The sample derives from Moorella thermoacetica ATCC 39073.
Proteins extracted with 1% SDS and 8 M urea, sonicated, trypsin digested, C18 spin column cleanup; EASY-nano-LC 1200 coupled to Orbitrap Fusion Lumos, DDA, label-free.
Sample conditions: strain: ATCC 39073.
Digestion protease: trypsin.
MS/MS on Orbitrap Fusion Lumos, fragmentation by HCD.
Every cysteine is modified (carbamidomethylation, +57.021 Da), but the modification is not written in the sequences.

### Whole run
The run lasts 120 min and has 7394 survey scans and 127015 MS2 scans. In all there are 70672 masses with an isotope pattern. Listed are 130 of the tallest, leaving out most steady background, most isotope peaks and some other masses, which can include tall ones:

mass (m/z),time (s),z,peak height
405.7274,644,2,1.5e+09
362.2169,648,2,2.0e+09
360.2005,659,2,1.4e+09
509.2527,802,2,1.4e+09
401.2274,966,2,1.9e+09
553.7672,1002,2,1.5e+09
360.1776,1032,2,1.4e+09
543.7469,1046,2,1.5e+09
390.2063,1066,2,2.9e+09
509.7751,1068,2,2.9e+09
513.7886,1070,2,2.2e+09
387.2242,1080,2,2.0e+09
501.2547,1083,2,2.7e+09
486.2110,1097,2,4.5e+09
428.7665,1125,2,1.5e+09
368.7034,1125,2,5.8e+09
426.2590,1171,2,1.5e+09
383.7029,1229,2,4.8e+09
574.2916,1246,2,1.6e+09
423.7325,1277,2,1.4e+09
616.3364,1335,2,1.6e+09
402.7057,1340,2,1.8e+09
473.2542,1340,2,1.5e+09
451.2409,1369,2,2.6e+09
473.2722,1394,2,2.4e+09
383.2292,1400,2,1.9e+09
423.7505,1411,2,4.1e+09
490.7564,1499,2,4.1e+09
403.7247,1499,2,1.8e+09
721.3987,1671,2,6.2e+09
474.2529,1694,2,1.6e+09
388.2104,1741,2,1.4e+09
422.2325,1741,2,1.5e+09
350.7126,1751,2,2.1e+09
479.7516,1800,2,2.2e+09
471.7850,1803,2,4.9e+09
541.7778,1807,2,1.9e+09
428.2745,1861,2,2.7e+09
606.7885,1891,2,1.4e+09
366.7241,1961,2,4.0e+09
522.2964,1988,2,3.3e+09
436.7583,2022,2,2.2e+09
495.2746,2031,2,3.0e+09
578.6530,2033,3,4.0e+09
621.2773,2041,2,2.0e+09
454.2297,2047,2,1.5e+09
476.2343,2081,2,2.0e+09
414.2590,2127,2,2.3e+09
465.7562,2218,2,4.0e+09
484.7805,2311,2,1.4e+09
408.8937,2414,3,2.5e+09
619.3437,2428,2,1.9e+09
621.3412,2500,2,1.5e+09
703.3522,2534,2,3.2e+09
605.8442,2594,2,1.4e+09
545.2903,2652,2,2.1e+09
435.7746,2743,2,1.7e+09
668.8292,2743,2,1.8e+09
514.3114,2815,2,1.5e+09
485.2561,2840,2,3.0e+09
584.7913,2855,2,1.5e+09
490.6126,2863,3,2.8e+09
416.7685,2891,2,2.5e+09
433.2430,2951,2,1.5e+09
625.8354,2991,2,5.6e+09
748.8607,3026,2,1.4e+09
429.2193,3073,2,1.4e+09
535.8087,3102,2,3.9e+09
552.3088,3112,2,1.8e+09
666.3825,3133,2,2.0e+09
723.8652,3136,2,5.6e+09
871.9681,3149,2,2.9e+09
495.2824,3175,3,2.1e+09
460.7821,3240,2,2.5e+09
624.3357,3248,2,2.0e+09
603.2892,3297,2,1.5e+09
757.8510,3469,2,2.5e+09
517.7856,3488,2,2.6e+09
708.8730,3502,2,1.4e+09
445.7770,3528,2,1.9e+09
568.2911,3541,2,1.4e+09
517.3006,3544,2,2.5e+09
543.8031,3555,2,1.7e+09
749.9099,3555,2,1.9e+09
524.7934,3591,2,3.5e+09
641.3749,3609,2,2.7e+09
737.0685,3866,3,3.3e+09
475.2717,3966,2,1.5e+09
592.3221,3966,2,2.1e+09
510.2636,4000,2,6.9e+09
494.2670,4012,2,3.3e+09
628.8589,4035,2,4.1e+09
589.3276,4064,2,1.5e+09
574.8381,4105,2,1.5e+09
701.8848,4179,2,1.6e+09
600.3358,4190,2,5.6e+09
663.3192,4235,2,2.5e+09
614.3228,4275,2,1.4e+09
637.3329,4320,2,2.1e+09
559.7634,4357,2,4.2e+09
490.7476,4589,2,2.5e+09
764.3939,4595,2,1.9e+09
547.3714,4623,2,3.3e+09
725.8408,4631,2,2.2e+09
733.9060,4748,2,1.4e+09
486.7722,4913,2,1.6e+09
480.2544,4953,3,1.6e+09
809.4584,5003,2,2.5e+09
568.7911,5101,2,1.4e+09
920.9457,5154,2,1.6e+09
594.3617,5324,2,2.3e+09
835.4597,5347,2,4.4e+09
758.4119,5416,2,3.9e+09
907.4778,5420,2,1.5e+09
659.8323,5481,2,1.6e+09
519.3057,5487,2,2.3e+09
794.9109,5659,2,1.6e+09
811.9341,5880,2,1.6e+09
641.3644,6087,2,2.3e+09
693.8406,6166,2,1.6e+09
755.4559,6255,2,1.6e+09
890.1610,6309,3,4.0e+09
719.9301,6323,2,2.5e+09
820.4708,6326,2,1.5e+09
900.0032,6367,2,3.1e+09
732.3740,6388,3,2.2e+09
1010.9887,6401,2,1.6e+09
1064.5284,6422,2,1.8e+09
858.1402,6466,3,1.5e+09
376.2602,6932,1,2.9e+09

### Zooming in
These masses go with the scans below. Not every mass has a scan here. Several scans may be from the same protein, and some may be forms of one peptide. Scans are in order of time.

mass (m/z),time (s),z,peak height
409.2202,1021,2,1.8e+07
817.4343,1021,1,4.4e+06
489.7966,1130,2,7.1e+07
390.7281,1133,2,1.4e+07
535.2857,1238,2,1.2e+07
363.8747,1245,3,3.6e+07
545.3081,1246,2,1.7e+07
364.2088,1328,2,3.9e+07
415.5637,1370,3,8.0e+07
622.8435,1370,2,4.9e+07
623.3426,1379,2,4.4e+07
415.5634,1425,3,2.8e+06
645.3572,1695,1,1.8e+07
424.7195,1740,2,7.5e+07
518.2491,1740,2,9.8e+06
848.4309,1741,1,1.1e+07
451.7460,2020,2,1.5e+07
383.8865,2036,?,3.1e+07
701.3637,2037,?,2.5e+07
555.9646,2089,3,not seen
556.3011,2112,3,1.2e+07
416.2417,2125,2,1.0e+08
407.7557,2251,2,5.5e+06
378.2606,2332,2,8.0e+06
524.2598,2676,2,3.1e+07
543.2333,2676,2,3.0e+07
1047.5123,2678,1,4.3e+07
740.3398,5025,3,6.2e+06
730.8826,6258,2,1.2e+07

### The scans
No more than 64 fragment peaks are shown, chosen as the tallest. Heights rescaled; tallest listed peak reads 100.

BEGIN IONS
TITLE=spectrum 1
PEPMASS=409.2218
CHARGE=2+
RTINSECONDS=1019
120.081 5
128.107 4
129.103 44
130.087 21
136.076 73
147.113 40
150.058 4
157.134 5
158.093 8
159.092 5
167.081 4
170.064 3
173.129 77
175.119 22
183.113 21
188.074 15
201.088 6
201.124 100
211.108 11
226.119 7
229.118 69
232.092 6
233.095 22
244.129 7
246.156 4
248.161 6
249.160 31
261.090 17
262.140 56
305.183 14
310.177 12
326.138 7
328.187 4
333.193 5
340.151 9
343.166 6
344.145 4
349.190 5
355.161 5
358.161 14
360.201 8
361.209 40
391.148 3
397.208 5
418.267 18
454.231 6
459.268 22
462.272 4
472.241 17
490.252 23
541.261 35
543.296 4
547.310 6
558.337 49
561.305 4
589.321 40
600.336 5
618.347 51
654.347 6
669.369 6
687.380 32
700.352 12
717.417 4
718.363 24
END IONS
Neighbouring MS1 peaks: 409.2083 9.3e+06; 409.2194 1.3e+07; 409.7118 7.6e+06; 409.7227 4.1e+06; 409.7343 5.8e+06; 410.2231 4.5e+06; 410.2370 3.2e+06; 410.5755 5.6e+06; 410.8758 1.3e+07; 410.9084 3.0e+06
Assignments:
m/z 147.113: y1 +K
m/z 262.140: y2 +D
m/z 361.209: y3 +V
m/z 490.252: y4 +E
m/z 589.321: y5 +V
m/z 718.363: y6 +E
m/z 229.118: b2 +VE
m/z 328.187: b3 +V
m/z 129.103: y1-H2O
m/z 130.087: y1-NH3
m/z 244.129: y2-H2O
m/z 472.241: y4-H2O
m/z 700.352: y6-H2O
m/z 211.108: b2-H2O
m/z 310.177: b3-H2O
m/z 201.124: a2
m/z 326.138: int. EVD-H2O
m/z 340.151: int. EVE-H2O
m/z 344.145: int. EVD
m/z 358.161: int. EVE
Possible peptides:
1. VEVEVDK (0.90)
Source protein: Protein translocase subunit yajC (Moth_1693, Q2RHU4)
Likely also present: MEVVNAR, charge 2, m/z 409.71; its peaks: y1 175.119, y2 246.156, b2 261.090, y3 360.201, y4 459.268, y5 558.337, y6 687.380

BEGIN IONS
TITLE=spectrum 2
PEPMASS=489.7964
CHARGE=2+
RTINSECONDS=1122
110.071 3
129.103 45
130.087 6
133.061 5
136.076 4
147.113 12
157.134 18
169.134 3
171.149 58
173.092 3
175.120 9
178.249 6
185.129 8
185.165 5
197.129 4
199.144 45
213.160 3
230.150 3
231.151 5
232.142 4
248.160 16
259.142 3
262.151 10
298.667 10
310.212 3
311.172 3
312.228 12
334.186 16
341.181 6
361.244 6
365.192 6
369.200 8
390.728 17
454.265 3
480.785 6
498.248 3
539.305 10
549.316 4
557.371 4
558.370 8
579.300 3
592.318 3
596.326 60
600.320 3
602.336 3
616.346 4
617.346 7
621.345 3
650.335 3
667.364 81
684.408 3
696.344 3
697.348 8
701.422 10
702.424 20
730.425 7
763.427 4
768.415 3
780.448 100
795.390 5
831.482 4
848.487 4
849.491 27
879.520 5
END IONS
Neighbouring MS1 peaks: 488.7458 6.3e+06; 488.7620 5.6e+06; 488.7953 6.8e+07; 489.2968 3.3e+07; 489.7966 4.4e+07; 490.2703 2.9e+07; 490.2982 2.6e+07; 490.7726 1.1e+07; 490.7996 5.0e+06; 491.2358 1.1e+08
Assignments:
m/z 175.120: y1 +R
m/z 232.142: y2 +G
m/z 369.200: y3 +H
m/z 539.305: y5 +GL
m/z 596.326: y6 +G
m/z 298.667: y6++
m/z 667.364: y7 +A
m/z 334.186: y7++
m/z 780.448: y8 +L
m/z 390.728: y8++
m/z 879.520: y9 +V
m/z 199.144: b2 +VV
m/z 312.228: b3 +L
m/z 579.300: y6-NH3
m/z 650.335: y7-NH3
m/z 763.427: y8-NH3
m/z 171.149: a2
m/z 157.134: int. LA-CO
m/z 185.129: int. LA
m/z 185.165: int. VL-CO
m/z 213.160: int. VL
m/z 365.192: int. GGLH
m/z 110.071: imm(H)
Possible peptides:
1. VVLAGGLHGR (0.99)
Source protein: Protein translocase subunit yajC (Moth_1693, Q2RHU4)
Likely also present: KFGSPVITK, charge 2, m/z 488.80; its peaks: y1 147.113, y2 248.160, y3 361.244, b6 616.346, y7 701.422, y8 848.487

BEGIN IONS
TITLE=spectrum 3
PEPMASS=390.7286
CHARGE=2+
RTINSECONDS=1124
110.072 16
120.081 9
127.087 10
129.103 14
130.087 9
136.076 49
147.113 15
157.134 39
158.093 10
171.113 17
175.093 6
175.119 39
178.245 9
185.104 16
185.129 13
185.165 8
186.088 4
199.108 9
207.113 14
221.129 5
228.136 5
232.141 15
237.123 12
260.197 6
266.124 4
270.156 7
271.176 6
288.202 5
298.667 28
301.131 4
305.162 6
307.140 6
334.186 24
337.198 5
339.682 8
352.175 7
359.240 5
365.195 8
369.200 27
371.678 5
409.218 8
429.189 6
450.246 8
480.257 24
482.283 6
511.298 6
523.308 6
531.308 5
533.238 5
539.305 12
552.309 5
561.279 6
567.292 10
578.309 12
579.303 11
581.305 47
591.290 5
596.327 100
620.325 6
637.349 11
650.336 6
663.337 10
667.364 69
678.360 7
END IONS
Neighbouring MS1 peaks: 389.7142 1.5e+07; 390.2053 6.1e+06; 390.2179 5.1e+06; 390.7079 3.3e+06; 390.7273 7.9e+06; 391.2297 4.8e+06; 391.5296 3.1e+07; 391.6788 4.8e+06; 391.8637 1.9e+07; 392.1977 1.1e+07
Relative to scan 2, the neutral mass is about 198.14 Da lighter. Recurring here: that scan's y1, y2, y3, y5, y6, y6++, y7 and y7++.
Assignments:
m/z 175.119: y1 +R
m/z 232.141: y2 +G
m/z 369.200: y3 +H
m/z 482.283: y4 +L
m/z 539.305: y5 +G
m/z 270.156: y5++
m/z 596.327: y6 +G
m/z 298.667: y6++
m/z 667.364: y7 +A
m/z 334.186: y7++
m/z 185.129: b2 +LA
m/z 158.093: y1-NH3
m/z 352.175: y3-NH3
m/z 579.303: y6-NH3
m/z 650.336: y7-NH3
m/z 531.308: b6-H2O
m/z 157.134: a2
m/z 171.113: int. GL
m/z 186.088: int. AGG
m/z 228.136: int. GGL
m/z 365.195: int. GGLH
m/z 110.072: imm(H)
Possible peptides:
1. LAGGLHGR (0.99)
Source protein: Protein translocase subunit yajC (Moth_1693, Q2RHU4)

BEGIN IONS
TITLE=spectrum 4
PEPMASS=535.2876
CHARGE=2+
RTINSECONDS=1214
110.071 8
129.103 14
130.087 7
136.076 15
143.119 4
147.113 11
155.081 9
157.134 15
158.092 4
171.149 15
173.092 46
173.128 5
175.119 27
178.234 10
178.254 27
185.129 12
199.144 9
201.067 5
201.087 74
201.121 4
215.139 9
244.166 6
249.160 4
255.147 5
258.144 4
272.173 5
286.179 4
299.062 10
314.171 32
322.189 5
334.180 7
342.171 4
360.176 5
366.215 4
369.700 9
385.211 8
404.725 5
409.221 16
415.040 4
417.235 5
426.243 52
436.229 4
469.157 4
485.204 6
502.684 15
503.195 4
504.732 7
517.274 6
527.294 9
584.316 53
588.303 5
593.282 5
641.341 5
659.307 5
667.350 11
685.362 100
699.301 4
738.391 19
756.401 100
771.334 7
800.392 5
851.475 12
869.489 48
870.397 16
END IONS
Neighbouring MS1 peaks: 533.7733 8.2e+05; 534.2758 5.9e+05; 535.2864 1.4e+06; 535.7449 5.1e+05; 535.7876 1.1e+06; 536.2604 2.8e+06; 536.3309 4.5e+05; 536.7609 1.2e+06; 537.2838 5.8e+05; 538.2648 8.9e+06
Assignments:
m/z 175.119: y1 +R
m/z 272.173: y2 +P
m/z 426.243: y4 +PG
m/z 527.294: y5 +T
m/z 584.316: y6 +G
m/z 685.362: y7 +T
m/z 756.401: y8 +A
m/z 869.489: y9 +L
m/z 201.087: b2 +AE
m/z 314.171: b3 +L
m/z 385.211: b4 +A
m/z 158.092: y1-NH3
m/z 255.147: y2-NH3
m/z 409.221: y4-NH3
m/z 667.350: y7-H2O
m/z 334.180: y7-H2O++
m/z 738.391: y8-H2O
m/z 369.700: y8-H2O++
m/z 851.475: y9-H2O
m/z 173.092: a2
m/z 286.179: a3
m/z 155.081: int. PG
m/z 157.134: int. LA-CO
m/z 185.129: int. LA
Possible peptides:
1. AELATGTPGPR (0.99)
Source protein: Peptidase M20 domain-containing protein 2 (Moth_2292, Q2RG60)

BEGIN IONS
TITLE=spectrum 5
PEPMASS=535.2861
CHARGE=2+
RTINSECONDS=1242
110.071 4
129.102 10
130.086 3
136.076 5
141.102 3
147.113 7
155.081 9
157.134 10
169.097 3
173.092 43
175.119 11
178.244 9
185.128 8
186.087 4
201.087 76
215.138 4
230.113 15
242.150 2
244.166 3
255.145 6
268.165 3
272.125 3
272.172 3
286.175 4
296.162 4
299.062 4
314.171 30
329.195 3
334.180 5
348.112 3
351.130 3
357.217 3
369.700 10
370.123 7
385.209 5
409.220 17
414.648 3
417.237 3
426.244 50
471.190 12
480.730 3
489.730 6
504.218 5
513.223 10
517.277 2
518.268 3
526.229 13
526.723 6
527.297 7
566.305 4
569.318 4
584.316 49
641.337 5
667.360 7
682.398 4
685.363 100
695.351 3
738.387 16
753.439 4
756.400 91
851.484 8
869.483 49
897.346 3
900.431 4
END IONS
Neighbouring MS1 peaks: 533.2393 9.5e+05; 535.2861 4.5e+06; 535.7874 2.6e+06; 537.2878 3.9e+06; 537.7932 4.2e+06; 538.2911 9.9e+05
Same precursor as scan 4 and at about the same time. Recurring here: scan 4's y1, y2, y4, y5, y6, y7, y8 and y9.
Assignments:
m/z 175.119: y1 +R
m/z 272.172: y2 +P
m/z 329.195: y3 +G
m/z 426.244: y4 +P
m/z 527.297: y5 +T
m/z 584.316: y6 +G
m/z 685.363: y7 +T
m/z 756.400: y8 +A
m/z 869.483: y9 +L
m/z 201.087: b2 +AE
m/z 314.171: b3 +L
m/z 385.209: b4 +A
m/z 255.145: y2-NH3
m/z 409.220: y4-NH3
m/z 566.305: y6-H2O
m/z 334.180: y7-H2O++
m/z 738.387: y8-H2O
m/z 369.700: y8-H2O++
m/z 296.162: b3-H2O
m/z 173.092: a2
m/z 286.175: a3
m/z 357.217: a4
m/z 155.081: int. PG
m/z 157.134: int. LA-CO
m/z 185.128: int. LA
m/z 230.113: int. ATG
Possible peptides:
1. AELATGTPGPR (0.99)
Source protein: Peptidase M20 domain-containing protein 2 (Moth_2292, Q2RG60)

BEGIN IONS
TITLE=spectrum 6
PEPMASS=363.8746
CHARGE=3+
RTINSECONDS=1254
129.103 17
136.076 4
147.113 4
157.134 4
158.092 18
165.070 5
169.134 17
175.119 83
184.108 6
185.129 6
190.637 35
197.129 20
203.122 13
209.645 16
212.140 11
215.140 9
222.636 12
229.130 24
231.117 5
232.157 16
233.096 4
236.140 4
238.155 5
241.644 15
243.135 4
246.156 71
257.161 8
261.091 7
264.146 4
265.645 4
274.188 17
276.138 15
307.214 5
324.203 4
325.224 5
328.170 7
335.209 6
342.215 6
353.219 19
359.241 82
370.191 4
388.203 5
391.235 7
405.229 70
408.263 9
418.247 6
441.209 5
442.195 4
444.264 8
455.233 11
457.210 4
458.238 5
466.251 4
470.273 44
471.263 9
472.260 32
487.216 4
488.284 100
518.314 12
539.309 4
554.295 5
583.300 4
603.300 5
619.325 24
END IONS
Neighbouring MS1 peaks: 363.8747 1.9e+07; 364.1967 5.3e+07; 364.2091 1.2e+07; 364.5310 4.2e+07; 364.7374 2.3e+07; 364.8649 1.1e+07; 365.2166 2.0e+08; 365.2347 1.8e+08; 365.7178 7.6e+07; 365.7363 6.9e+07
Assignments:
m/z 175.119: y1 +R
m/z 274.188: y2 +V
m/z 405.229: y3 +M
m/z 518.314: y4 +L
m/z 158.092: y1-NH3
m/z 257.161: y2-NH3
m/z 388.203: y3-NH3
m/z 554.295: b5-H2O
Possible peptides:
1. IKDNTLMVR (0.99)
Source protein: Protein translocase subunit yajC (Moth_1693, Q2RHU4)
Likely also present: M[Oxidation]KPVMELAR, charge 3, m/z 364.20; its peaks: y2 246.156, b2 276.138, y3 359.241, b4 472.260, y4 488.284, b5 603.300, y5 619.325

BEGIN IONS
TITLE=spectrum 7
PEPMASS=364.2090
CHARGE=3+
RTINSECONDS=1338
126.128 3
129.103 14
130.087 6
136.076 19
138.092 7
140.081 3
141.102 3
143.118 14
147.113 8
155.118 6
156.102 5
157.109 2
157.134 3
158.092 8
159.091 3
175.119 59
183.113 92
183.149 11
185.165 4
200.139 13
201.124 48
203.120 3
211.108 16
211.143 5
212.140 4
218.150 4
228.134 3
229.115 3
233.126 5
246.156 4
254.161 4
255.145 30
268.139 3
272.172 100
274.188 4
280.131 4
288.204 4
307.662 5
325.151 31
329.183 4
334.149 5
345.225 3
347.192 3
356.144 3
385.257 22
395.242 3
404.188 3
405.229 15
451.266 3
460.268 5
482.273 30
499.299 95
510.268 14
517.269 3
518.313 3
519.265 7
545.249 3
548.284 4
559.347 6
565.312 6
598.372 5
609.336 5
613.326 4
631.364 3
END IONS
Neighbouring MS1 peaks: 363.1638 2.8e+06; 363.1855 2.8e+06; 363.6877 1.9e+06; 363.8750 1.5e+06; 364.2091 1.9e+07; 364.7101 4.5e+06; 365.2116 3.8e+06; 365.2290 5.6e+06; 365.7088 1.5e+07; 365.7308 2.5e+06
Assignments:
m/z 175.119: y1 +R
m/z 274.188: y2 +V
m/z 405.229: y3 +M
m/z 203.120: y3++
m/z 518.313: y4 +L
m/z 157.109: y1-H2O
m/z 158.092: y1-NH3
Possible peptides:
1. IKDNTLMVR as its M+1 isotope (0.35)
Source protein: Protein translocase subunit yajC (Moth_1693, Q2RHU4), if the peptide is right

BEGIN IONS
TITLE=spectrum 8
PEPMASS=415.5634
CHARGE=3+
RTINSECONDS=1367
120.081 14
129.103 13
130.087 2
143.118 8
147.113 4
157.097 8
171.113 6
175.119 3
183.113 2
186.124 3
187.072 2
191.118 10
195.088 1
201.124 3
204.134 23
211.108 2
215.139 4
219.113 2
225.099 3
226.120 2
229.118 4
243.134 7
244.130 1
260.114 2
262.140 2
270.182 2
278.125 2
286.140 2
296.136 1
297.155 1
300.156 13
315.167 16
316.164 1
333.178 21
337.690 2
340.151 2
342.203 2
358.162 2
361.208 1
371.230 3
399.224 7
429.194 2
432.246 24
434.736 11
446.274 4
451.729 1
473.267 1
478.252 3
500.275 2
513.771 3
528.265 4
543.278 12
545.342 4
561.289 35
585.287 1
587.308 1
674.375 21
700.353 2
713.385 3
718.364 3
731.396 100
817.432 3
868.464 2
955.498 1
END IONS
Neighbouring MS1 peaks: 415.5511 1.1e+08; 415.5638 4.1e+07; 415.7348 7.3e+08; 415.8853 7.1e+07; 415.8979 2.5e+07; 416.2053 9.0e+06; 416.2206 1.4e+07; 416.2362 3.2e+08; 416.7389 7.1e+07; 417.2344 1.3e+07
Relative to scan 1, the neutral mass is about 427.24 Da heavier. Recurring here: scan 1's y1, y2, y3 and y6.
Assignments:
m/z 147.113: y1 +K
m/z 262.140: y2 +D
m/z 361.208: y3 +V
m/z 718.364: y6 +EVE
m/z 817.432: y7 +V
m/z 473.267: y8++ +K
m/z 300.156: b3 +IAD
m/z 129.103: y1-H2O
m/z 130.087: y1-NH3
m/z 244.130: y2-H2O
m/z 700.353: y6-H2O
Possible peptides:
1. IADKVEVEVDK (0.90)
Source protein: Protein translocase subunit yajC (Moth_1693, Q2RHU4)
Likely also present: AFASHGEVLSAR, charge 3, m/z 415.55; its peaks: y1 175.119, b2 219.113, y4 446.274, y5 545.342, y8 868.464, y9 955.498

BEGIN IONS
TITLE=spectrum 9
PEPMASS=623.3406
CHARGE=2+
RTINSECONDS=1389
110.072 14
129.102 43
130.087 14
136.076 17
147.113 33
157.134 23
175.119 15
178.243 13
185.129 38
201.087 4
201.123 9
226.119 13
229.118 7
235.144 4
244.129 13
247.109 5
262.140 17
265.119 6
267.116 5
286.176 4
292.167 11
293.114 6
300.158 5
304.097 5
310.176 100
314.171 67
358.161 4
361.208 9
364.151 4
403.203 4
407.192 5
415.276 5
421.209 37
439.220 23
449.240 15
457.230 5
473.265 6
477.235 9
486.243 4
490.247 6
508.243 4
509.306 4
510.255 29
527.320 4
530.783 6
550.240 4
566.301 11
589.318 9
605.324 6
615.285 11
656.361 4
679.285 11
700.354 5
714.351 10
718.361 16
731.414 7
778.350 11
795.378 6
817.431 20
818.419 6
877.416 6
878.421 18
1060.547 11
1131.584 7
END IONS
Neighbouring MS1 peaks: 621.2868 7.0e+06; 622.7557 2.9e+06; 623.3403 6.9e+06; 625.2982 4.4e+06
Assignments:
m/z 147.113: y1 +K
m/z 262.140: y2 +D
m/z 361.208: y3 +V
m/z 490.247: y4 +E
m/z 589.318: y5 +V
m/z 718.361: y6 +E
m/z 817.431: y7 +V
m/z 473.265: y8++ +K
m/z 1060.547: y9 +D
m/z 530.783: y9++
m/z 1131.584: y10 +A
m/z 566.301: y10++
m/z 185.129: b2 +IA
m/z 300.158: b3 +D
m/z 527.320: b5 +KV
m/z 656.361: b6 +E
m/z 129.102: y1-H2O
m/z 130.087: y1-NH3
m/z 244.129: y2-H2O
m/z 700.354: y6-H2O
m/z 509.306: b5-H2O
m/z 157.134: a2
m/z 358.161: int. EVE
m/z 457.230: int. VEVE
Possible peptides:
1. IADKVEVEVDK as its M+1 isotope (0.99)
Source protein: Protein translocase subunit yajC (Moth_1693, Q2RHU4)

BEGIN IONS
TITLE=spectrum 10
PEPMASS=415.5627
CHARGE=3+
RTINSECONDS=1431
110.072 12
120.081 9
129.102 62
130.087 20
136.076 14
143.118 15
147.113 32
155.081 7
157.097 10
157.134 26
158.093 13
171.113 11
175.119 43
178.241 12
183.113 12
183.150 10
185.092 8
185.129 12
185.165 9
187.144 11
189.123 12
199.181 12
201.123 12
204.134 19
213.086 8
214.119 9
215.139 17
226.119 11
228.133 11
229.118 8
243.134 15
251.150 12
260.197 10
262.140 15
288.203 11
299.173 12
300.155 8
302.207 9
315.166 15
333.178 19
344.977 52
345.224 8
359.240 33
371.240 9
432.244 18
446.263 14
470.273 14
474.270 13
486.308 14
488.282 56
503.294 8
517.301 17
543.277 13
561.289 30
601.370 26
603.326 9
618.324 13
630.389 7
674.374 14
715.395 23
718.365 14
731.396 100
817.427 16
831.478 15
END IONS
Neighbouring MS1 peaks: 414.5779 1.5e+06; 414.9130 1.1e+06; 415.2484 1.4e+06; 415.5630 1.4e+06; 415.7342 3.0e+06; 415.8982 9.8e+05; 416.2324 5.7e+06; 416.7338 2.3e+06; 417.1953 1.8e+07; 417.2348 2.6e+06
The same precursor as scan 8. Shared peaks include that scan's b3, y1, y2, y6 and y7.
Assignments:
m/z 147.113: y1 +K
m/z 262.140: y2 +D
m/z 718.365: y6
m/z 817.427: y7 +V
m/z 185.129: b2 +IA
m/z 300.155: b3 +D
m/z 129.102: y1-H2O
m/z 130.087: y1-NH3
m/z 157.134: a2
Possible peptides:
1. IADKVEVEVDK (0.90)
Source protein: Protein translocase subunit yajC (Moth_1693, Q2RHU4)

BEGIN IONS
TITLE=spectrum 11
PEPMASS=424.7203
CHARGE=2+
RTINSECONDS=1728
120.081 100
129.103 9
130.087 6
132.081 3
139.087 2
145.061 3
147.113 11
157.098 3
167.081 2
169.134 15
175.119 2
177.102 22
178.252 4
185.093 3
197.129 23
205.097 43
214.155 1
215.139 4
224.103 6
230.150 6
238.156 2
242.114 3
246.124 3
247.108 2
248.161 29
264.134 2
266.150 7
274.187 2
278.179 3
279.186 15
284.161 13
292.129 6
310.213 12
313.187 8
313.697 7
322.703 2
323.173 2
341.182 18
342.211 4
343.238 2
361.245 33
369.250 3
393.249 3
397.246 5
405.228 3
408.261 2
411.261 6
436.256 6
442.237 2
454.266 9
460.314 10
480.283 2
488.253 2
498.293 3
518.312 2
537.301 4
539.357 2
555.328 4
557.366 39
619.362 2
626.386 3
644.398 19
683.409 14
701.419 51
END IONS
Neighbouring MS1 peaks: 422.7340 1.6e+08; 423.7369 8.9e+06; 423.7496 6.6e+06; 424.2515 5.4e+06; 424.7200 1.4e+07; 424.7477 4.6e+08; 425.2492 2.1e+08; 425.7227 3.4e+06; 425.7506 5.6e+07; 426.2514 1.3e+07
Against scan 6, this peptide measures about 241.18 Da lighter. Recurring here: that scan's y1, y2, y3 and y4.
Assignments:
m/z 175.119: y1 +R
m/z 274.187: y2 +V
m/z 405.228: y3 +M
m/z 518.312: y4 +L
m/z 619.362: y5 +T
Possible peptides:
1. DNTLMVR (0.90)
Source protein: Protein translocase subunit yajC (Moth_1693, Q2RHU4)
Likely also present: FGSPVITK, charge 2, m/z 424.75; its peaks: y1 147.113, b2 205.097, y2 248.161, b3 292.129, y3 361.245, y4 460.314, b5 488.253, y5 557.366, y6 644.398, y7 701.419

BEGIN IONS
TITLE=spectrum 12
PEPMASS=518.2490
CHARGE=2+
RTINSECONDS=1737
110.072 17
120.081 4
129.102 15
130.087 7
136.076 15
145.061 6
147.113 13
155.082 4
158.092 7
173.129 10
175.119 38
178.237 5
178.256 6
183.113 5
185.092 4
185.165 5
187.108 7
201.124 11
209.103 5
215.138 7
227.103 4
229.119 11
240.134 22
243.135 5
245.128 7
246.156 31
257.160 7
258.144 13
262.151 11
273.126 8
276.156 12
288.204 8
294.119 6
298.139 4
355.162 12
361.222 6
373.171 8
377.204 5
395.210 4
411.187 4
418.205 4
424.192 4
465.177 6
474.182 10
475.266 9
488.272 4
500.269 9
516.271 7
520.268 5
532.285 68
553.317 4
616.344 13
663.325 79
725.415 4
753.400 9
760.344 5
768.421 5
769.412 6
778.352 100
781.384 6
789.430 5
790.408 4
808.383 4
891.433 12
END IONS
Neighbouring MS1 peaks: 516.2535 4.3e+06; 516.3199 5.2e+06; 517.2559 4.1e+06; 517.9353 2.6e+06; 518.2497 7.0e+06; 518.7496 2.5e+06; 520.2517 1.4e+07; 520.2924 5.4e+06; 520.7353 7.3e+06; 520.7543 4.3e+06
Assignments:
m/z 175.119: y1 +R
m/z 262.151: y2 +S
m/z 361.222: y3 +V
m/z 475.266: y4 +N
m/z 532.285: y5 +G
m/z 663.325: y6 +M
m/z 778.352: y7 +D
m/z 891.433: y8 +L
m/z 145.061: b2 +GS
m/z 258.144: b3 +L
m/z 373.171: b4 +D
m/z 158.092: y1-NH3
m/z 245.128: y2-NH3
m/z 760.344: y7-H2O
m/z 240.134: b3-H2O
m/z 355.162: b4-H2O
m/z 173.129: int. SL-CO
m/z 183.113: int. SL-H2O
m/z 187.108: int. VS
m/z 201.124: int. SL
m/z 229.119: int. LD
Possible peptides:
1. GSLDMGNVSR (0.99)
Source protein: Peptidase M20 domain-containing protein 2 (Moth_2292, Q2RG60)

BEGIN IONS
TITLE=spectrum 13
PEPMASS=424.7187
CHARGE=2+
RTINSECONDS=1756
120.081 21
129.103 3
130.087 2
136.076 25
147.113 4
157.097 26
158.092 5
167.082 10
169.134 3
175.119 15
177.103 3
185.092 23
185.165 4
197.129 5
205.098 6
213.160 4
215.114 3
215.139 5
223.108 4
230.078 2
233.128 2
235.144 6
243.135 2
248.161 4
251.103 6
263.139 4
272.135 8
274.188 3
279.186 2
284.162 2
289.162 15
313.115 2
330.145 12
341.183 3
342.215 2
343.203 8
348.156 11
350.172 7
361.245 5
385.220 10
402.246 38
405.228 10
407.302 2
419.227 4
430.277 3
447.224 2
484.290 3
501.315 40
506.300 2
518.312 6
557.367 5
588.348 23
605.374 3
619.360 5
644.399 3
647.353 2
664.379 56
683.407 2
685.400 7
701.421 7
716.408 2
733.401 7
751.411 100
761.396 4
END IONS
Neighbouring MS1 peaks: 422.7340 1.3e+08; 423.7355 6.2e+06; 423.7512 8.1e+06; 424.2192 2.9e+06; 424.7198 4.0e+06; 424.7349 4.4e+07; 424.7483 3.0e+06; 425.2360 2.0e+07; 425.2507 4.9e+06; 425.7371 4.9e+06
The same precursor as scan 11 and at about the same time. Shared peaks include scan 11's y1, y2, y3, y4 and y5.
Assignments:
m/z 175.119: y1 +R
m/z 274.188: y2 +V
m/z 405.228: y3 +M
m/z 518.312: y4 +L
m/z 619.360: y5 +T
m/z 733.401: y6 +N
m/z 230.078: b2 +DN
m/z 158.092: y1-NH3
m/z 313.115: b3-H2O
Possible peptides:
1. DNTLMVR (0.90)
Source protein: Protein translocase subunit yajC (Moth_1693, Q2RHU4)
Likely also present: FGSPVITK, charge 2, m/z 424.75; its peaks: y1 147.113, b2 205.098, y2 248.161, y3 361.245, y5 557.367, y6 644.399, y7 701.421

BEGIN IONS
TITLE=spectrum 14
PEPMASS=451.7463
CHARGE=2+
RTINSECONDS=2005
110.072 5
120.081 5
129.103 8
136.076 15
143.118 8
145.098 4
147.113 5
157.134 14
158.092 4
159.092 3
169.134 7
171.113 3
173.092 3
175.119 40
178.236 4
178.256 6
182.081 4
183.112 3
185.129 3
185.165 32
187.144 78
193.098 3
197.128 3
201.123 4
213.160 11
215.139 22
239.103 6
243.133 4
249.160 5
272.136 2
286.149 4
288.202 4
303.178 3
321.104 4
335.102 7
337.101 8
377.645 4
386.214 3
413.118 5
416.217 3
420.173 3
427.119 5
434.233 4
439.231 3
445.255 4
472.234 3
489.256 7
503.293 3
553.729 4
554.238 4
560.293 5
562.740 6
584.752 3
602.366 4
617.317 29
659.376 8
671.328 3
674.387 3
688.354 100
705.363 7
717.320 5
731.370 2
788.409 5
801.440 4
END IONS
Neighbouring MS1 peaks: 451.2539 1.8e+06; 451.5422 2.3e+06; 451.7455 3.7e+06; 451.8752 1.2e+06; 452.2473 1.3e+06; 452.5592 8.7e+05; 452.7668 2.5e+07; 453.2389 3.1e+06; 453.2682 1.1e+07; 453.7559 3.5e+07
Assignments:
m/z 175.119: y1 +R
m/z 303.178: y2 +Q
m/z 489.256: y3 +W
m/z 560.293: y4 +A
m/z 617.317: y5 +G
m/z 688.354: y6 +A
m/z 801.440: y7 +L
m/z 215.139: b2 +TL
m/z 158.092: y1-NH3
m/z 286.149: y2-NH3
m/z 472.234: y3-NH3
m/z 272.136: y4-NH3++
m/z 671.328: y6-NH3
m/z 197.128: b2-H2O
m/z 187.144: a2
m/z 157.134: int. LA-CO
m/z 185.129: int. LA
m/z 159.092: imm(W)
Possible peptides:
1. TLAGAWQR (0.99)
Source protein: Peptidase M20 domain-containing protein 2 (Moth_2292, Q2RG60)

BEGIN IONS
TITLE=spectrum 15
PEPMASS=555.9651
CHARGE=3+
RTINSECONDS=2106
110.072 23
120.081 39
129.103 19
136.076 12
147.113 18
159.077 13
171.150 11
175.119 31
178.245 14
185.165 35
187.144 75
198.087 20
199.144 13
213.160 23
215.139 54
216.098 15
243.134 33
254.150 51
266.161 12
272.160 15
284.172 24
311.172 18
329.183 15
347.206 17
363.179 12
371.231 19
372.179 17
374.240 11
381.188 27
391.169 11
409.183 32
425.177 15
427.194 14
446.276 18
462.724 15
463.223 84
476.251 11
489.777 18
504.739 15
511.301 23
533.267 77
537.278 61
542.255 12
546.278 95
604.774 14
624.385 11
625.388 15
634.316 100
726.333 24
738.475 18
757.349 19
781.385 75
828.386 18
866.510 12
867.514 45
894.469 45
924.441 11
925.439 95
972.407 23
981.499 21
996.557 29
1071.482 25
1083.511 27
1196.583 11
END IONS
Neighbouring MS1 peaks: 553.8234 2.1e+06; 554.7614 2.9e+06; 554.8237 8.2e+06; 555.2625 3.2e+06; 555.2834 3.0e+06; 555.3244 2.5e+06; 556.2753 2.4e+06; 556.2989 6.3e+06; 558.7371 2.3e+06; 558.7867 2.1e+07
Assignments:
m/z 147.113: y1 +K
m/z 757.349: y7
m/z 828.386: y8 +A
m/z 925.439: y9 +P
m/z 463.223: y9++
m/z 1083.511: y11 +GT
m/z 542.255: y11++
m/z 1196.583: y12 +L
m/z 159.077: b2 +GT
m/z 272.160: b3 +I
m/z 371.231: b4 +V
m/z 129.103: y1-H2O
m/z 504.739: y10-H2O++
m/z 254.150: b3-H2O
m/z 110.072: imm(H)
Possible peptides:
1. GTIVVLGTPAEESHGAK (0.99)
Source protein: Peptidase M20 domain-containing protein 2 (Moth_2292, Q2RG60)
Likely also present: QSLFTGEATR, charge 2, m/z 555.28; its peaks: y1 175.119, b2 216.098, b3 329.183, y3 347.206, b4 476.251, y5 533.267, b6 634.316, y7 781.385, y8 894.469, y9 981.499

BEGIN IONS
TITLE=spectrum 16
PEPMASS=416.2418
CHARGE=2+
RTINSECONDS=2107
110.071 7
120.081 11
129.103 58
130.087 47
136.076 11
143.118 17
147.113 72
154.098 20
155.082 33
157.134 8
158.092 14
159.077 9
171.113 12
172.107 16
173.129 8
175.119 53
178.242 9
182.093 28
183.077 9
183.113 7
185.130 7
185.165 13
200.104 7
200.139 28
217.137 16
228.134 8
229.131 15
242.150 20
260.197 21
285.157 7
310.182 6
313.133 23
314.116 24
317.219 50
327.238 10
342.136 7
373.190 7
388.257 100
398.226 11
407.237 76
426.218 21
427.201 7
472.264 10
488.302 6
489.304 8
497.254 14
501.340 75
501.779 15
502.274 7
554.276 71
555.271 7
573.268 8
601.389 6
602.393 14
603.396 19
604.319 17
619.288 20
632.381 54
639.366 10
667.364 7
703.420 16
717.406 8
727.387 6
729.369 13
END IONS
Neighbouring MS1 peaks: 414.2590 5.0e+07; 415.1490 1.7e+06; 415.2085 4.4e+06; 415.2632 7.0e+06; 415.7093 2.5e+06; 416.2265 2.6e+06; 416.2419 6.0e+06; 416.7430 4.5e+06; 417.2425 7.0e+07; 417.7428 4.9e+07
Assignments:
m/z 147.113: y1 +K
m/z 260.197: y2 +L
m/z 317.219: y3 +G
m/z 388.257: y4 +A
m/z 501.340: y5 +L
m/z 632.381: y6 +M
m/z 703.420: y7 +A
m/z 200.104: b2 +QA
m/z 129.103: y1-H2O
m/z 130.087: y1-NH3
m/z 182.093: b2-H2O
m/z 183.077: b2-NH3
m/z 313.133: b3-H2O
m/z 314.116: b3-NH3
m/z 426.218: b4-H2O
m/z 427.201: b4-NH3
m/z 497.254: b5-H2O
m/z 554.276: b6-H2O
m/z 667.364: b7-H2O
m/z 172.107: a2
m/z 407.237: precursor-H2O++
m/z 143.118: int. GL-CO
m/z 157.134: int. LA-CO
m/z 171.113: int. GL
m/z 185.130: int. LA
m/z 242.150: int. LAG
m/z 373.190: int. MLAG
Possible peptides:
1. QAMLAGLK (0.99)
Source protein: Protein translocase subunit yajC (Moth_1693, Q2RHU4)

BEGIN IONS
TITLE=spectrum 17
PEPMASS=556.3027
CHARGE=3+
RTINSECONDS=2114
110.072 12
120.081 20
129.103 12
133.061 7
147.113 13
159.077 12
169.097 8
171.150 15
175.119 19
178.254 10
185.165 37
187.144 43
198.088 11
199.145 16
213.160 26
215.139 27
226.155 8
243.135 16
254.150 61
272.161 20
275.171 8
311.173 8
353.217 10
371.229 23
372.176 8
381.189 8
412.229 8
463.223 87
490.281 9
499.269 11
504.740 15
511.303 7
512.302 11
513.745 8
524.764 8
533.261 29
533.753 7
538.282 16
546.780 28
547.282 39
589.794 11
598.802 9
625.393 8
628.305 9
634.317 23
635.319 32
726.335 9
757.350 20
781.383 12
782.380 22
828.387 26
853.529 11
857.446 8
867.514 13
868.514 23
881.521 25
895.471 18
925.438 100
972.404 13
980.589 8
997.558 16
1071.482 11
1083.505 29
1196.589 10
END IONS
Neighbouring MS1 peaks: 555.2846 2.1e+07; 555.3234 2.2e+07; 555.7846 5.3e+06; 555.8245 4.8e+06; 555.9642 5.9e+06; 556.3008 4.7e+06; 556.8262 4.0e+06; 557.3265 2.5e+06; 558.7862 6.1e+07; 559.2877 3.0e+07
Assignments:
m/z 147.113: y1 +K
m/z 275.171: y3 +GA
m/z 412.229: y4 +H
m/z 628.305: y6 +ES
m/z 757.350: y7 +E
m/z 828.387: y8 +A
m/z 925.438: y9 +P
m/z 463.223: y9++
m/z 513.745: y10++ +T
m/z 1083.505: y11 +G
m/z 1196.589: y12 +L
m/z 598.802: y12++
m/z 159.077: b2 +GT
m/z 272.161: b3 +I
m/z 371.229: b4 +V
m/z 129.103: y1-H2O
m/z 504.740: y10-H2O++
m/z 589.794: y12-H2O++
m/z 254.150: b3-H2O
m/z 353.217: b4-H2O
m/z 169.097: int. PA
m/z 171.150: int. VV-CO
m/z 185.165: int. IV-CO
m/z 187.144: int. TI-CO
m/z 199.145: int. VV
m/z 213.160: int. IV
m/z 215.139: int. TI
m/z 110.072: imm(H)
Possible peptides:
1. GTIVVLGTPAEESHGAK as its M+1 isotope (0.99)
Source protein: Peptidase M20 domain-containing protein 2 (Moth_2292, Q2RG60)

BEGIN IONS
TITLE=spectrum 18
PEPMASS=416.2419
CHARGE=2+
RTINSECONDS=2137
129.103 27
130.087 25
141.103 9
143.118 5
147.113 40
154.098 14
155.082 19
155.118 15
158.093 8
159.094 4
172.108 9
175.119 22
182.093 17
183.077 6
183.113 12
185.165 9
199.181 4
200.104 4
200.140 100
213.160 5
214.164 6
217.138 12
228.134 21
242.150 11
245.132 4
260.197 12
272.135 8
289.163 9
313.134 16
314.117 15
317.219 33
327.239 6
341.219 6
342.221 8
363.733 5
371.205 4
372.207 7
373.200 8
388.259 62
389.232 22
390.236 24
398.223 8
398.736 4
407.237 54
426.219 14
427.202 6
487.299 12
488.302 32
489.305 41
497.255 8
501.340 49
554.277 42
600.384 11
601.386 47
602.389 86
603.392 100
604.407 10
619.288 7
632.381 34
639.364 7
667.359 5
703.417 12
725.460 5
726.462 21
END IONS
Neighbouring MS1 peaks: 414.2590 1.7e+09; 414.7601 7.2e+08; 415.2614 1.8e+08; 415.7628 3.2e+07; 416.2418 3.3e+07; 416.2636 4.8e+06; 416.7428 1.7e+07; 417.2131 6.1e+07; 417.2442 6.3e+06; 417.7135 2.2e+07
Same precursor as scan 16 and at about the same time. Recurring here: scan 16's b2, y1, y2, y3, y4, y5, y6 and y7.
Assignments:
m/z 147.113: y1 +K
m/z 260.197: y2 +L
m/z 317.219: y3 +G
m/z 388.259: y4 +A
m/z 501.340: y5 +L
m/z 632.381: y6 +M
m/z 703.417: y7 +A
m/z 200.104: b2 +QA
m/z 129.103: y1-H2O
m/z 130.087: y1-NH3
m/z 182.093: b2-H2O
m/z 183.077: b2-NH3
m/z 313.134: b3-H2O
m/z 314.117: b3-NH3
m/z 426.219: b4-H2O
m/z 427.202: b4-NH3
m/z 497.255: b5-H2O
m/z 554.277: b6-H2O
m/z 667.359: b7-H2O
m/z 172.108: a2
m/z 407.237: precursor-H2O++
m/z 242.150: int. LAG
Possible peptides:
1. QAMLAGLK (0.99)
Source protein: Protein translocase subunit yajC (Moth_1693, Q2RHU4)

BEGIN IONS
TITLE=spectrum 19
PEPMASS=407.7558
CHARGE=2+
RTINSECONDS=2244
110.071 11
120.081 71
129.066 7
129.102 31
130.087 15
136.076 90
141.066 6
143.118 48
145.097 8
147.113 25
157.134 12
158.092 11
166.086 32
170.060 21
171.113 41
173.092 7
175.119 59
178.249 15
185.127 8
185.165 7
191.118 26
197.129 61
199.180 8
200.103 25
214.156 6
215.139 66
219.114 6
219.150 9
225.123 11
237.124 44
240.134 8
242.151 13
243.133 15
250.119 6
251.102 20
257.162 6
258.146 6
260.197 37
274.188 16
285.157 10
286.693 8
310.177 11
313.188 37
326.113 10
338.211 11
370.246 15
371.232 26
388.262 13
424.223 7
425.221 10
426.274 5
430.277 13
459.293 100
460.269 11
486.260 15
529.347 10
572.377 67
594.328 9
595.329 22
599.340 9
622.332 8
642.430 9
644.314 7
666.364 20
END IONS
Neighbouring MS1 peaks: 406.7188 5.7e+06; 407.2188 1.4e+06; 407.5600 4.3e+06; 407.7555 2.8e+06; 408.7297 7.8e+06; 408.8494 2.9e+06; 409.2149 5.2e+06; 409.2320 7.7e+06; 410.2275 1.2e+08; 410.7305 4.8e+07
Assignments:
m/z 147.113: y1 +K
m/z 260.197: y2 +I
m/z 459.293: y4 +AQ
m/z 572.377: y5 +L
m/z 286.693: y5++
m/z 243.133: b2 +EL
m/z 129.102: y1-H2O
m/z 130.087: y1-NH3
m/z 370.246: y3-H2O
m/z 371.232: y3-NH3
m/z 225.123: b2-H2O
m/z 338.211: b3-H2O
m/z 215.139: a2
m/z 313.188: int. LAQ
m/z 426.274: int. LLAQ
Possible peptides:
1. ELLAQIK (0.95)
Source protein: Peptidase M20 domain-containing protein 2 (Moth_2292, Q2RG60)

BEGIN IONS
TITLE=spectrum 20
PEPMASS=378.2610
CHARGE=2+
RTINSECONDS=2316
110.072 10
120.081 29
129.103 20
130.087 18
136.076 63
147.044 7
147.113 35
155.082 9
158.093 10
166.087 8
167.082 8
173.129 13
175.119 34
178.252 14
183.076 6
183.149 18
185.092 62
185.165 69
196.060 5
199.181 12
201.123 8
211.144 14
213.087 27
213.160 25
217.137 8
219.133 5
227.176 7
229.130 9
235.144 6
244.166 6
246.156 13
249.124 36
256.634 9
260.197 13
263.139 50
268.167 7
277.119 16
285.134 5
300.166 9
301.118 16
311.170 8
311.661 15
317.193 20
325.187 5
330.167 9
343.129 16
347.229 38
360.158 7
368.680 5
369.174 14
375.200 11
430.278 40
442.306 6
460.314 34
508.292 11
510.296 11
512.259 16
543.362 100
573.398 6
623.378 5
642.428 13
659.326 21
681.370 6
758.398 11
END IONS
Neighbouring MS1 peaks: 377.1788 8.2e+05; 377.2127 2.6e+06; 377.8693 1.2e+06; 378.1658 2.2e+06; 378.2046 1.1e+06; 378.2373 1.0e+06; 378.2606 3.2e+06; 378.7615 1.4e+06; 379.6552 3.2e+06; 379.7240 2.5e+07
Assignments:
m/z 175.119: y1 +R
m/z 246.156: y2 +A
m/z 317.193: y3 +A
m/z 430.278: y4 +L
m/z 543.362: y5 +I
m/z 642.428: y6 +V
m/z 213.160: b2 +LV
m/z 158.093: y1-NH3
m/z 229.130: y2-NH3
m/z 300.166: y3-NH3
m/z 185.165: a2
Possible peptides:
1. LVILAAR (0.99)
Source protein: Peptidase M20 domain-containing protein 2 (Moth_2292, Q2RG60)
Likely also present: YPLVFHEAR, charge 3, m/z 377.87; its peaks: y3 375.200, y4 512.259, y5 659.326, y6 758.398

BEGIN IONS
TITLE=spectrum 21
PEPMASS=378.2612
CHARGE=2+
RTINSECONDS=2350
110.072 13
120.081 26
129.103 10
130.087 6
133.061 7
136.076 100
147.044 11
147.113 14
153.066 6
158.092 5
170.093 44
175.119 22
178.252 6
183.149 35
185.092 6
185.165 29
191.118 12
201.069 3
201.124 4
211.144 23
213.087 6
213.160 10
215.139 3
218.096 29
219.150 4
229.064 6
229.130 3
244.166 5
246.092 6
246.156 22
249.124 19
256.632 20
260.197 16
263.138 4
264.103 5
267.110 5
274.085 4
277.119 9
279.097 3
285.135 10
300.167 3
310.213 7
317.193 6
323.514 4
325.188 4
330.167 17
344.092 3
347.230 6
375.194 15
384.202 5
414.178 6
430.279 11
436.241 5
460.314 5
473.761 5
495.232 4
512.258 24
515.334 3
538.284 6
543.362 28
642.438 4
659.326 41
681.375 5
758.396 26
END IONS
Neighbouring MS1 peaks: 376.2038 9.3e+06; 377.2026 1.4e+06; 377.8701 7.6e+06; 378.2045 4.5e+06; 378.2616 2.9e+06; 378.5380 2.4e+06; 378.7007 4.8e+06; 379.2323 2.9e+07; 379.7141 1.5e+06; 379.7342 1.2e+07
Same precursor as scan 20. Recurring here: that scan's b2, y1, y2, y3, y4 and y5.
Assignments:
m/z 175.119: y1 +R
m/z 246.156: y2 +A
m/z 317.193: y3 +A
m/z 430.279: y4 +L
m/z 543.362: y5 +I
m/z 213.160: b2 +LV
m/z 158.092: y1-NH3
m/z 229.130: y2-NH3
m/z 300.167: y3-NH3
m/z 185.165: a2
Possible peptides:
1. LVILAAR (0.99)
Source protein: Peptidase M20 domain-containing protein 2 (Moth_2292, Q2RG60)

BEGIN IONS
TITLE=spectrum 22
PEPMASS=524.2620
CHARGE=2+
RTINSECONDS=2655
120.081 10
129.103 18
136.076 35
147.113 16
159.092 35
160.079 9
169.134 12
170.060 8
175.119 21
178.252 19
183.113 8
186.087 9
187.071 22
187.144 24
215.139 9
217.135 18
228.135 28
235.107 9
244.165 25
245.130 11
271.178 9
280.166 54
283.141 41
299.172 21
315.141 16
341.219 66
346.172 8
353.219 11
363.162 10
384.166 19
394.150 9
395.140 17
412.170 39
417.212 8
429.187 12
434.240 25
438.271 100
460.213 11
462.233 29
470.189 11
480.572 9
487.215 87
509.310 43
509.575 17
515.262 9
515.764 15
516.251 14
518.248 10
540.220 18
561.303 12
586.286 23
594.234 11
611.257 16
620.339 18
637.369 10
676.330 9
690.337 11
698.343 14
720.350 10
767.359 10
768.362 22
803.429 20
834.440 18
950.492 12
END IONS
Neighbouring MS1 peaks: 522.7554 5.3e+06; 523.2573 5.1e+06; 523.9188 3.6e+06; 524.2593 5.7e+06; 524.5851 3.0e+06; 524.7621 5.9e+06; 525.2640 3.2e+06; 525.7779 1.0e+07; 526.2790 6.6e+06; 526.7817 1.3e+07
Assignments:
m/z 487.215: y5
m/z 586.286: y6 +V
m/z 228.135: b3 +AGV
m/z 299.172: b4 +A
m/z 462.233: b5 +Y
m/z 561.303: b6 +V
m/z 187.071: y2-H2O
m/z 470.189: y5-NH3
m/z 271.178: a4
m/z 434.240: a5
m/z 283.141: int. PGQ
m/z 417.212: int. YVPG
m/z 136.076: imm(Y)
Possible peptides:
1. AGVAYVPGQEG (0.90)
Source protein: Protein translocase subunit yajC (Moth_1693, Q2RHU4)

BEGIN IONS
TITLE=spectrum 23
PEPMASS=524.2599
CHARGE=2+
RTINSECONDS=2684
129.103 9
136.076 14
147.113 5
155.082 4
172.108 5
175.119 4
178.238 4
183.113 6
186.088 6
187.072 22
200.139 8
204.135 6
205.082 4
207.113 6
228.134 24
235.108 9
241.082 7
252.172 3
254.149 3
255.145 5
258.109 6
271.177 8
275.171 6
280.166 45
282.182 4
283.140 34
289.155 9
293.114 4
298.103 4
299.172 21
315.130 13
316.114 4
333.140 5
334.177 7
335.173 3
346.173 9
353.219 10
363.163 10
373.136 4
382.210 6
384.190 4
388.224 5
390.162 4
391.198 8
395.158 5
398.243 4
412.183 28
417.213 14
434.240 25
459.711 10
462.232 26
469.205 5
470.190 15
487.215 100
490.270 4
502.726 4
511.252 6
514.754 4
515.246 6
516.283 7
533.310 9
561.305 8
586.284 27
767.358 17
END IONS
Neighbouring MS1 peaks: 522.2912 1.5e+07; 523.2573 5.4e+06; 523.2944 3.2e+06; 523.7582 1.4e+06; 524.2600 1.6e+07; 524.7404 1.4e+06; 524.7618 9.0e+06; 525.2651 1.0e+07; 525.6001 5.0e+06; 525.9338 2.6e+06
The same precursor as scan 22 and at about the same time. Recurring here: that scan's b3, b4, b5, b6, y5 and y6.
Assignments:
m/z 205.082: y2 +EG
m/z 333.140: y3 +Q
m/z 390.162: y4 +G
m/z 487.215: y5 +P
m/z 586.284: y6 +V
m/z 228.134: b3 +AGV
m/z 299.172: b4 +A
m/z 462.232: b5 +Y
m/z 561.305: b6 +V
m/z 187.072: y2-H2O
m/z 315.130: y3-H2O
m/z 316.114: y3-NH3
m/z 373.136: y4-NH3
m/z 469.205: y5-H2O
m/z 470.190: y5-NH3
m/z 200.139: a3
m/z 271.177: a4
m/z 434.240: a5
m/z 533.310: a6
m/z 515.246: precursor-H2O++
m/z 155.082: int. PG
m/z 186.088: int. GQ
m/z 207.113: int. AY-CO
m/z 235.108: int. AY
m/z 254.149: int. VPG
m/z 258.109: int. QE
m/z 283.140: int. PGQ
m/z 334.177: int. VAY
m/z 382.210: int. VPGQ
m/z 391.198: int. GVAY
m/z 412.183: int. PGQE
m/z 417.213: int. YVPG
m/z 136.076: imm(Y)
Possible peptides:
1. AGVAYVPGQEG (0.99)
Source protein: Protein translocase subunit yajC (Moth_1693, Q2RHU4)

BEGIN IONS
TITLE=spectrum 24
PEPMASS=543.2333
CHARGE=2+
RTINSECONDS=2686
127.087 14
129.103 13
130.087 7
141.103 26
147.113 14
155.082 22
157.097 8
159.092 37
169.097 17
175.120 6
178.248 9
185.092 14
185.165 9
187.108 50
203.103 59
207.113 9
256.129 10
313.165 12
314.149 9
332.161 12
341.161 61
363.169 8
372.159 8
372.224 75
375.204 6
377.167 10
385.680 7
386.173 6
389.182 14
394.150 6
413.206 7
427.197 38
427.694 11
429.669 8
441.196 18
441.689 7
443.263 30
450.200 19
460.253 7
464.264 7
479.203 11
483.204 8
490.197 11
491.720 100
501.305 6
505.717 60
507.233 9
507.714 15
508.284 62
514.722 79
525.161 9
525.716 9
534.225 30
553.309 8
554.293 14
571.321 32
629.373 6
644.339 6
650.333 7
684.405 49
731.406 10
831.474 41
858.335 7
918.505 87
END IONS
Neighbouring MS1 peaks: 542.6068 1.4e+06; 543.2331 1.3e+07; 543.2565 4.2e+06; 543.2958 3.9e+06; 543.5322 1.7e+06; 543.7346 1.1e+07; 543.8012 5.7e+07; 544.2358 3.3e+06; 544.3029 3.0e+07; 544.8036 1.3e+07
Assignments:
m/z 525.161: y5
m/z 858.335: y8 +AYV
m/z 534.225: precursor-H2O++
Possible peptides:
1. AGVAYVPGQEG + a calcium ion in place of two protons (+37.947 Da) (site open) (0.40)
Source protein: Protein translocase subunit yajC (Moth_1693, Q2RHU4), if the peptide is right

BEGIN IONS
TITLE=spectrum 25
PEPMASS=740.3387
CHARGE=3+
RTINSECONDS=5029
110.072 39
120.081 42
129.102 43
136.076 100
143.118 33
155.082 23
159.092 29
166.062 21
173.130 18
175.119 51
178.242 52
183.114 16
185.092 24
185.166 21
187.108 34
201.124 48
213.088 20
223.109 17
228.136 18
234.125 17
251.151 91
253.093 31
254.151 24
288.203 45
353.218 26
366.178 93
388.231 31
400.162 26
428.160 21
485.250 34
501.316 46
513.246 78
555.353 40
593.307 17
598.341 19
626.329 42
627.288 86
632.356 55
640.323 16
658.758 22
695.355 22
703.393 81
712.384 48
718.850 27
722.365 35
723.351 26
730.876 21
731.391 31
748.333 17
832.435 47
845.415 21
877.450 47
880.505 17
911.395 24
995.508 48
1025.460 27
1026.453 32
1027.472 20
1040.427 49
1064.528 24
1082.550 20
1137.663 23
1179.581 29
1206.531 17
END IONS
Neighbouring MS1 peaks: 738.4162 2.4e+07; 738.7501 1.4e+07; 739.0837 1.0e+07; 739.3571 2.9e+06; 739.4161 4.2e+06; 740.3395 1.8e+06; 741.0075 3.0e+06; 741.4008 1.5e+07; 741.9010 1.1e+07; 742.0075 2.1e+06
Assignments:
m/z 175.119: y1 +R
m/z 388.231: y3 +VN
m/z 501.316: y4 +L
m/z 632.356: y5 +M
m/z 703.393: y6 +A
m/z 832.435: y7 +E
m/z 995.508: y8 +Y
m/z 1179.581: y10 +PS
m/z 911.395: b6
m/z 1040.427: b7 +E
m/z 1064.528: y9-H2O
m/z 1027.472: y16-H2O++
m/z 110.072: imm(H)
m/z 120.081: imm(F)
m/z 136.076: imm(Y)
m/z 159.092: imm(W)
Possible peptides:
1. FWYHNYEPSYEAMLVNR (0.99)
Source protein: Peptidase M20 domain-containing protein 2 (Moth_2292, Q2RG60)

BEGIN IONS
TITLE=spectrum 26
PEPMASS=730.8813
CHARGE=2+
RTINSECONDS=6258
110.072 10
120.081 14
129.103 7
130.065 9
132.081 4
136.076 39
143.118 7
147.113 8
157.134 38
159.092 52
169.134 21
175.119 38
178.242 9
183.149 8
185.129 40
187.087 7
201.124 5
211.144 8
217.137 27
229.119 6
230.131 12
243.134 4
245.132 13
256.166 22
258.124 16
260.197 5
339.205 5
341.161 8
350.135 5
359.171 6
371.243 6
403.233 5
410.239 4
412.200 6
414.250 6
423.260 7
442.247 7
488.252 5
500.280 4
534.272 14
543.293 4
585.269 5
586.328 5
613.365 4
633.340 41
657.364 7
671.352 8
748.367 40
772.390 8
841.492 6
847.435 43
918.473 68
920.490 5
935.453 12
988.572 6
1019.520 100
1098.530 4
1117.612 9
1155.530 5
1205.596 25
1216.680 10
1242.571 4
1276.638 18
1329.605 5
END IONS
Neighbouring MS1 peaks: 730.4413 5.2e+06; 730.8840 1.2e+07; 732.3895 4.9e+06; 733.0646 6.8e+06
Assignments:
m/z 175.119: y1 +R
m/z 403.233: y3 +LD
m/z 534.272: y4 +M
m/z 633.340: y5 +V
m/z 748.367: y6 +D
m/z 847.435: y7 +V
m/z 918.473: y8 +A
m/z 1019.520: y9 +T
m/z 1205.596: y10 +W
m/z 1276.638: y11 +A
m/z 185.129: b2 +AL
m/z 256.166: b3 +A
m/z 442.247: b4 +W
m/z 543.293: b5 +T
m/z 157.134: a2
m/z 414.250: a4
m/z 201.124: int. LD-CO
m/z 217.137: int. ML-CO
m/z 229.119: int. LD
m/z 230.131: int. AW-CO
m/z 245.132: int. ML
m/z 258.124: int. AW
m/z 341.161: int. AWT-H2O
m/z 359.171: int. AWT
m/z 159.092: imm(W)
Possible peptides:
1. ALAWTAVDVMLDR (0.99)
Source protein: Peptidase M20 domain-containing protein 2 (Moth_2292, Q2RG60)

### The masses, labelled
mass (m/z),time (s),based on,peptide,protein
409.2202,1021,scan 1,VEVEVDK,Protein translocase subunit yajC (Q2RHU4)
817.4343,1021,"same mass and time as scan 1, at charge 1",VEVEVDK,Protein translocase subunit yajC (Q2RHU4)
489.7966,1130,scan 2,VVLAGGLHGR,Protein translocase subunit yajC (Q2RHU4)
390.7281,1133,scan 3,LAGGLHGR,Protein translocase subunit yajC (Q2RHU4)
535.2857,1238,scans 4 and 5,AELATGTPGPR,Peptidase M20 domain-containing protein 2 (Q2RG60)
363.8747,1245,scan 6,IKDNTLMVR,Protein translocase subunit yajC (Q2RHU4)
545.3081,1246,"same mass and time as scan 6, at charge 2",IKDNTLMVR,Protein translocase subunit yajC (Q2RHU4)
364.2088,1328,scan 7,IKDNTLMVR as its M+1 isotope (only a guess),"Protein translocase subunit yajC (Q2RHU4), if the peptide is right"
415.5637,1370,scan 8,IADKVEVEVDK,Protein translocase subunit yajC (Q2RHU4)
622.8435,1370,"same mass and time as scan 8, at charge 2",IADKVEVEVDK,Protein translocase subunit yajC (Q2RHU4)
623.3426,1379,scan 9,IADKVEVEVDK as its M+1 isotope,Protein translocase subunit yajC (Q2RHU4)
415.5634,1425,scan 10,IADKVEVEVDK,Protein translocase subunit yajC (Q2RHU4)
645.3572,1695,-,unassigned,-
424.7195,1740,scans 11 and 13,DNTLMVR,Protein translocase subunit yajC (Q2RHU4)
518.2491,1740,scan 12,GSLDMGNVSR,Peptidase M20 domain-containing protein 2 (Q2RG60)
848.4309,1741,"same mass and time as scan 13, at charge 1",DNTLMVR,Protein translocase subunit yajC (Q2RHU4)
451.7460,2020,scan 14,TLAGAWQR,Peptidase M20 domain-containing protein 2 (Q2RG60)
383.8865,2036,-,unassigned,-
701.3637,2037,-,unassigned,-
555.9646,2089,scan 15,GTIVVLGTPAEESHGAK,Peptidase M20 domain-containing protein 2 (Q2RG60)
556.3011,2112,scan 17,GTIVVLGTPAEESHGAK as its M+1 isotope,Peptidase M20 domain-containing protein 2 (Q2RG60)
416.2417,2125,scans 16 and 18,QAMLAGLK,Protein translocase subunit yajC (Q2RHU4)
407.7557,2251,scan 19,ELLAQIK,Peptidase M20 domain-containing protein 2 (Q2RG60)
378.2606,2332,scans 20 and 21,LVILAAR,Peptidase M20 domain-containing protein 2 (Q2RG60)
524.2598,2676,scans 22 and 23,AGVAYVPGQEG,Protein translocase subunit yajC (Q2RHU4)
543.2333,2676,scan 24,"AGVAYVPGQEG and a calcium ion in place of two protons (+37.947 Da), position not fixed by the fragments (only a guess)","Protein translocase subunit yajC (Q2RHU4), if the peptide is right"
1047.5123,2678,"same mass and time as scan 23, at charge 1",AGVAYVPGQEG,Protein translocase subunit yajC (Q2RHU4)
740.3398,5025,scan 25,FWYHNYEPSYEAMLVNR,Peptidase M20 domain-containing protein 2 (Q2RG60)
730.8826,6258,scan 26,ALAWTAVDVMLDR,Peptidase M20 domain-containing protein 2 (Q2RG60)

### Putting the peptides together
- Scans 1, 2, 3, 6, 8, 9, 10, 11, 13, 16, 18, 22 and 23: 8 peptides of Protein translocase subunit yajC (Moth_1693, Q2RHU4). These scans cover residues 34-41, 46-55 and 59-89 of its 89 residues. Scans 7 and 24 may belong here too.
- Scans 4, 5, 12, 14, 15, 17, 19, 20, 21, 25 and 26: 8 peptides of Peptidase M20 domain-containing protein 2 (Moth_2292, Q2RG60). These scans cover residues 67-77, 119-135, 270-294, 312-321 and 356-382 of its 395 residues.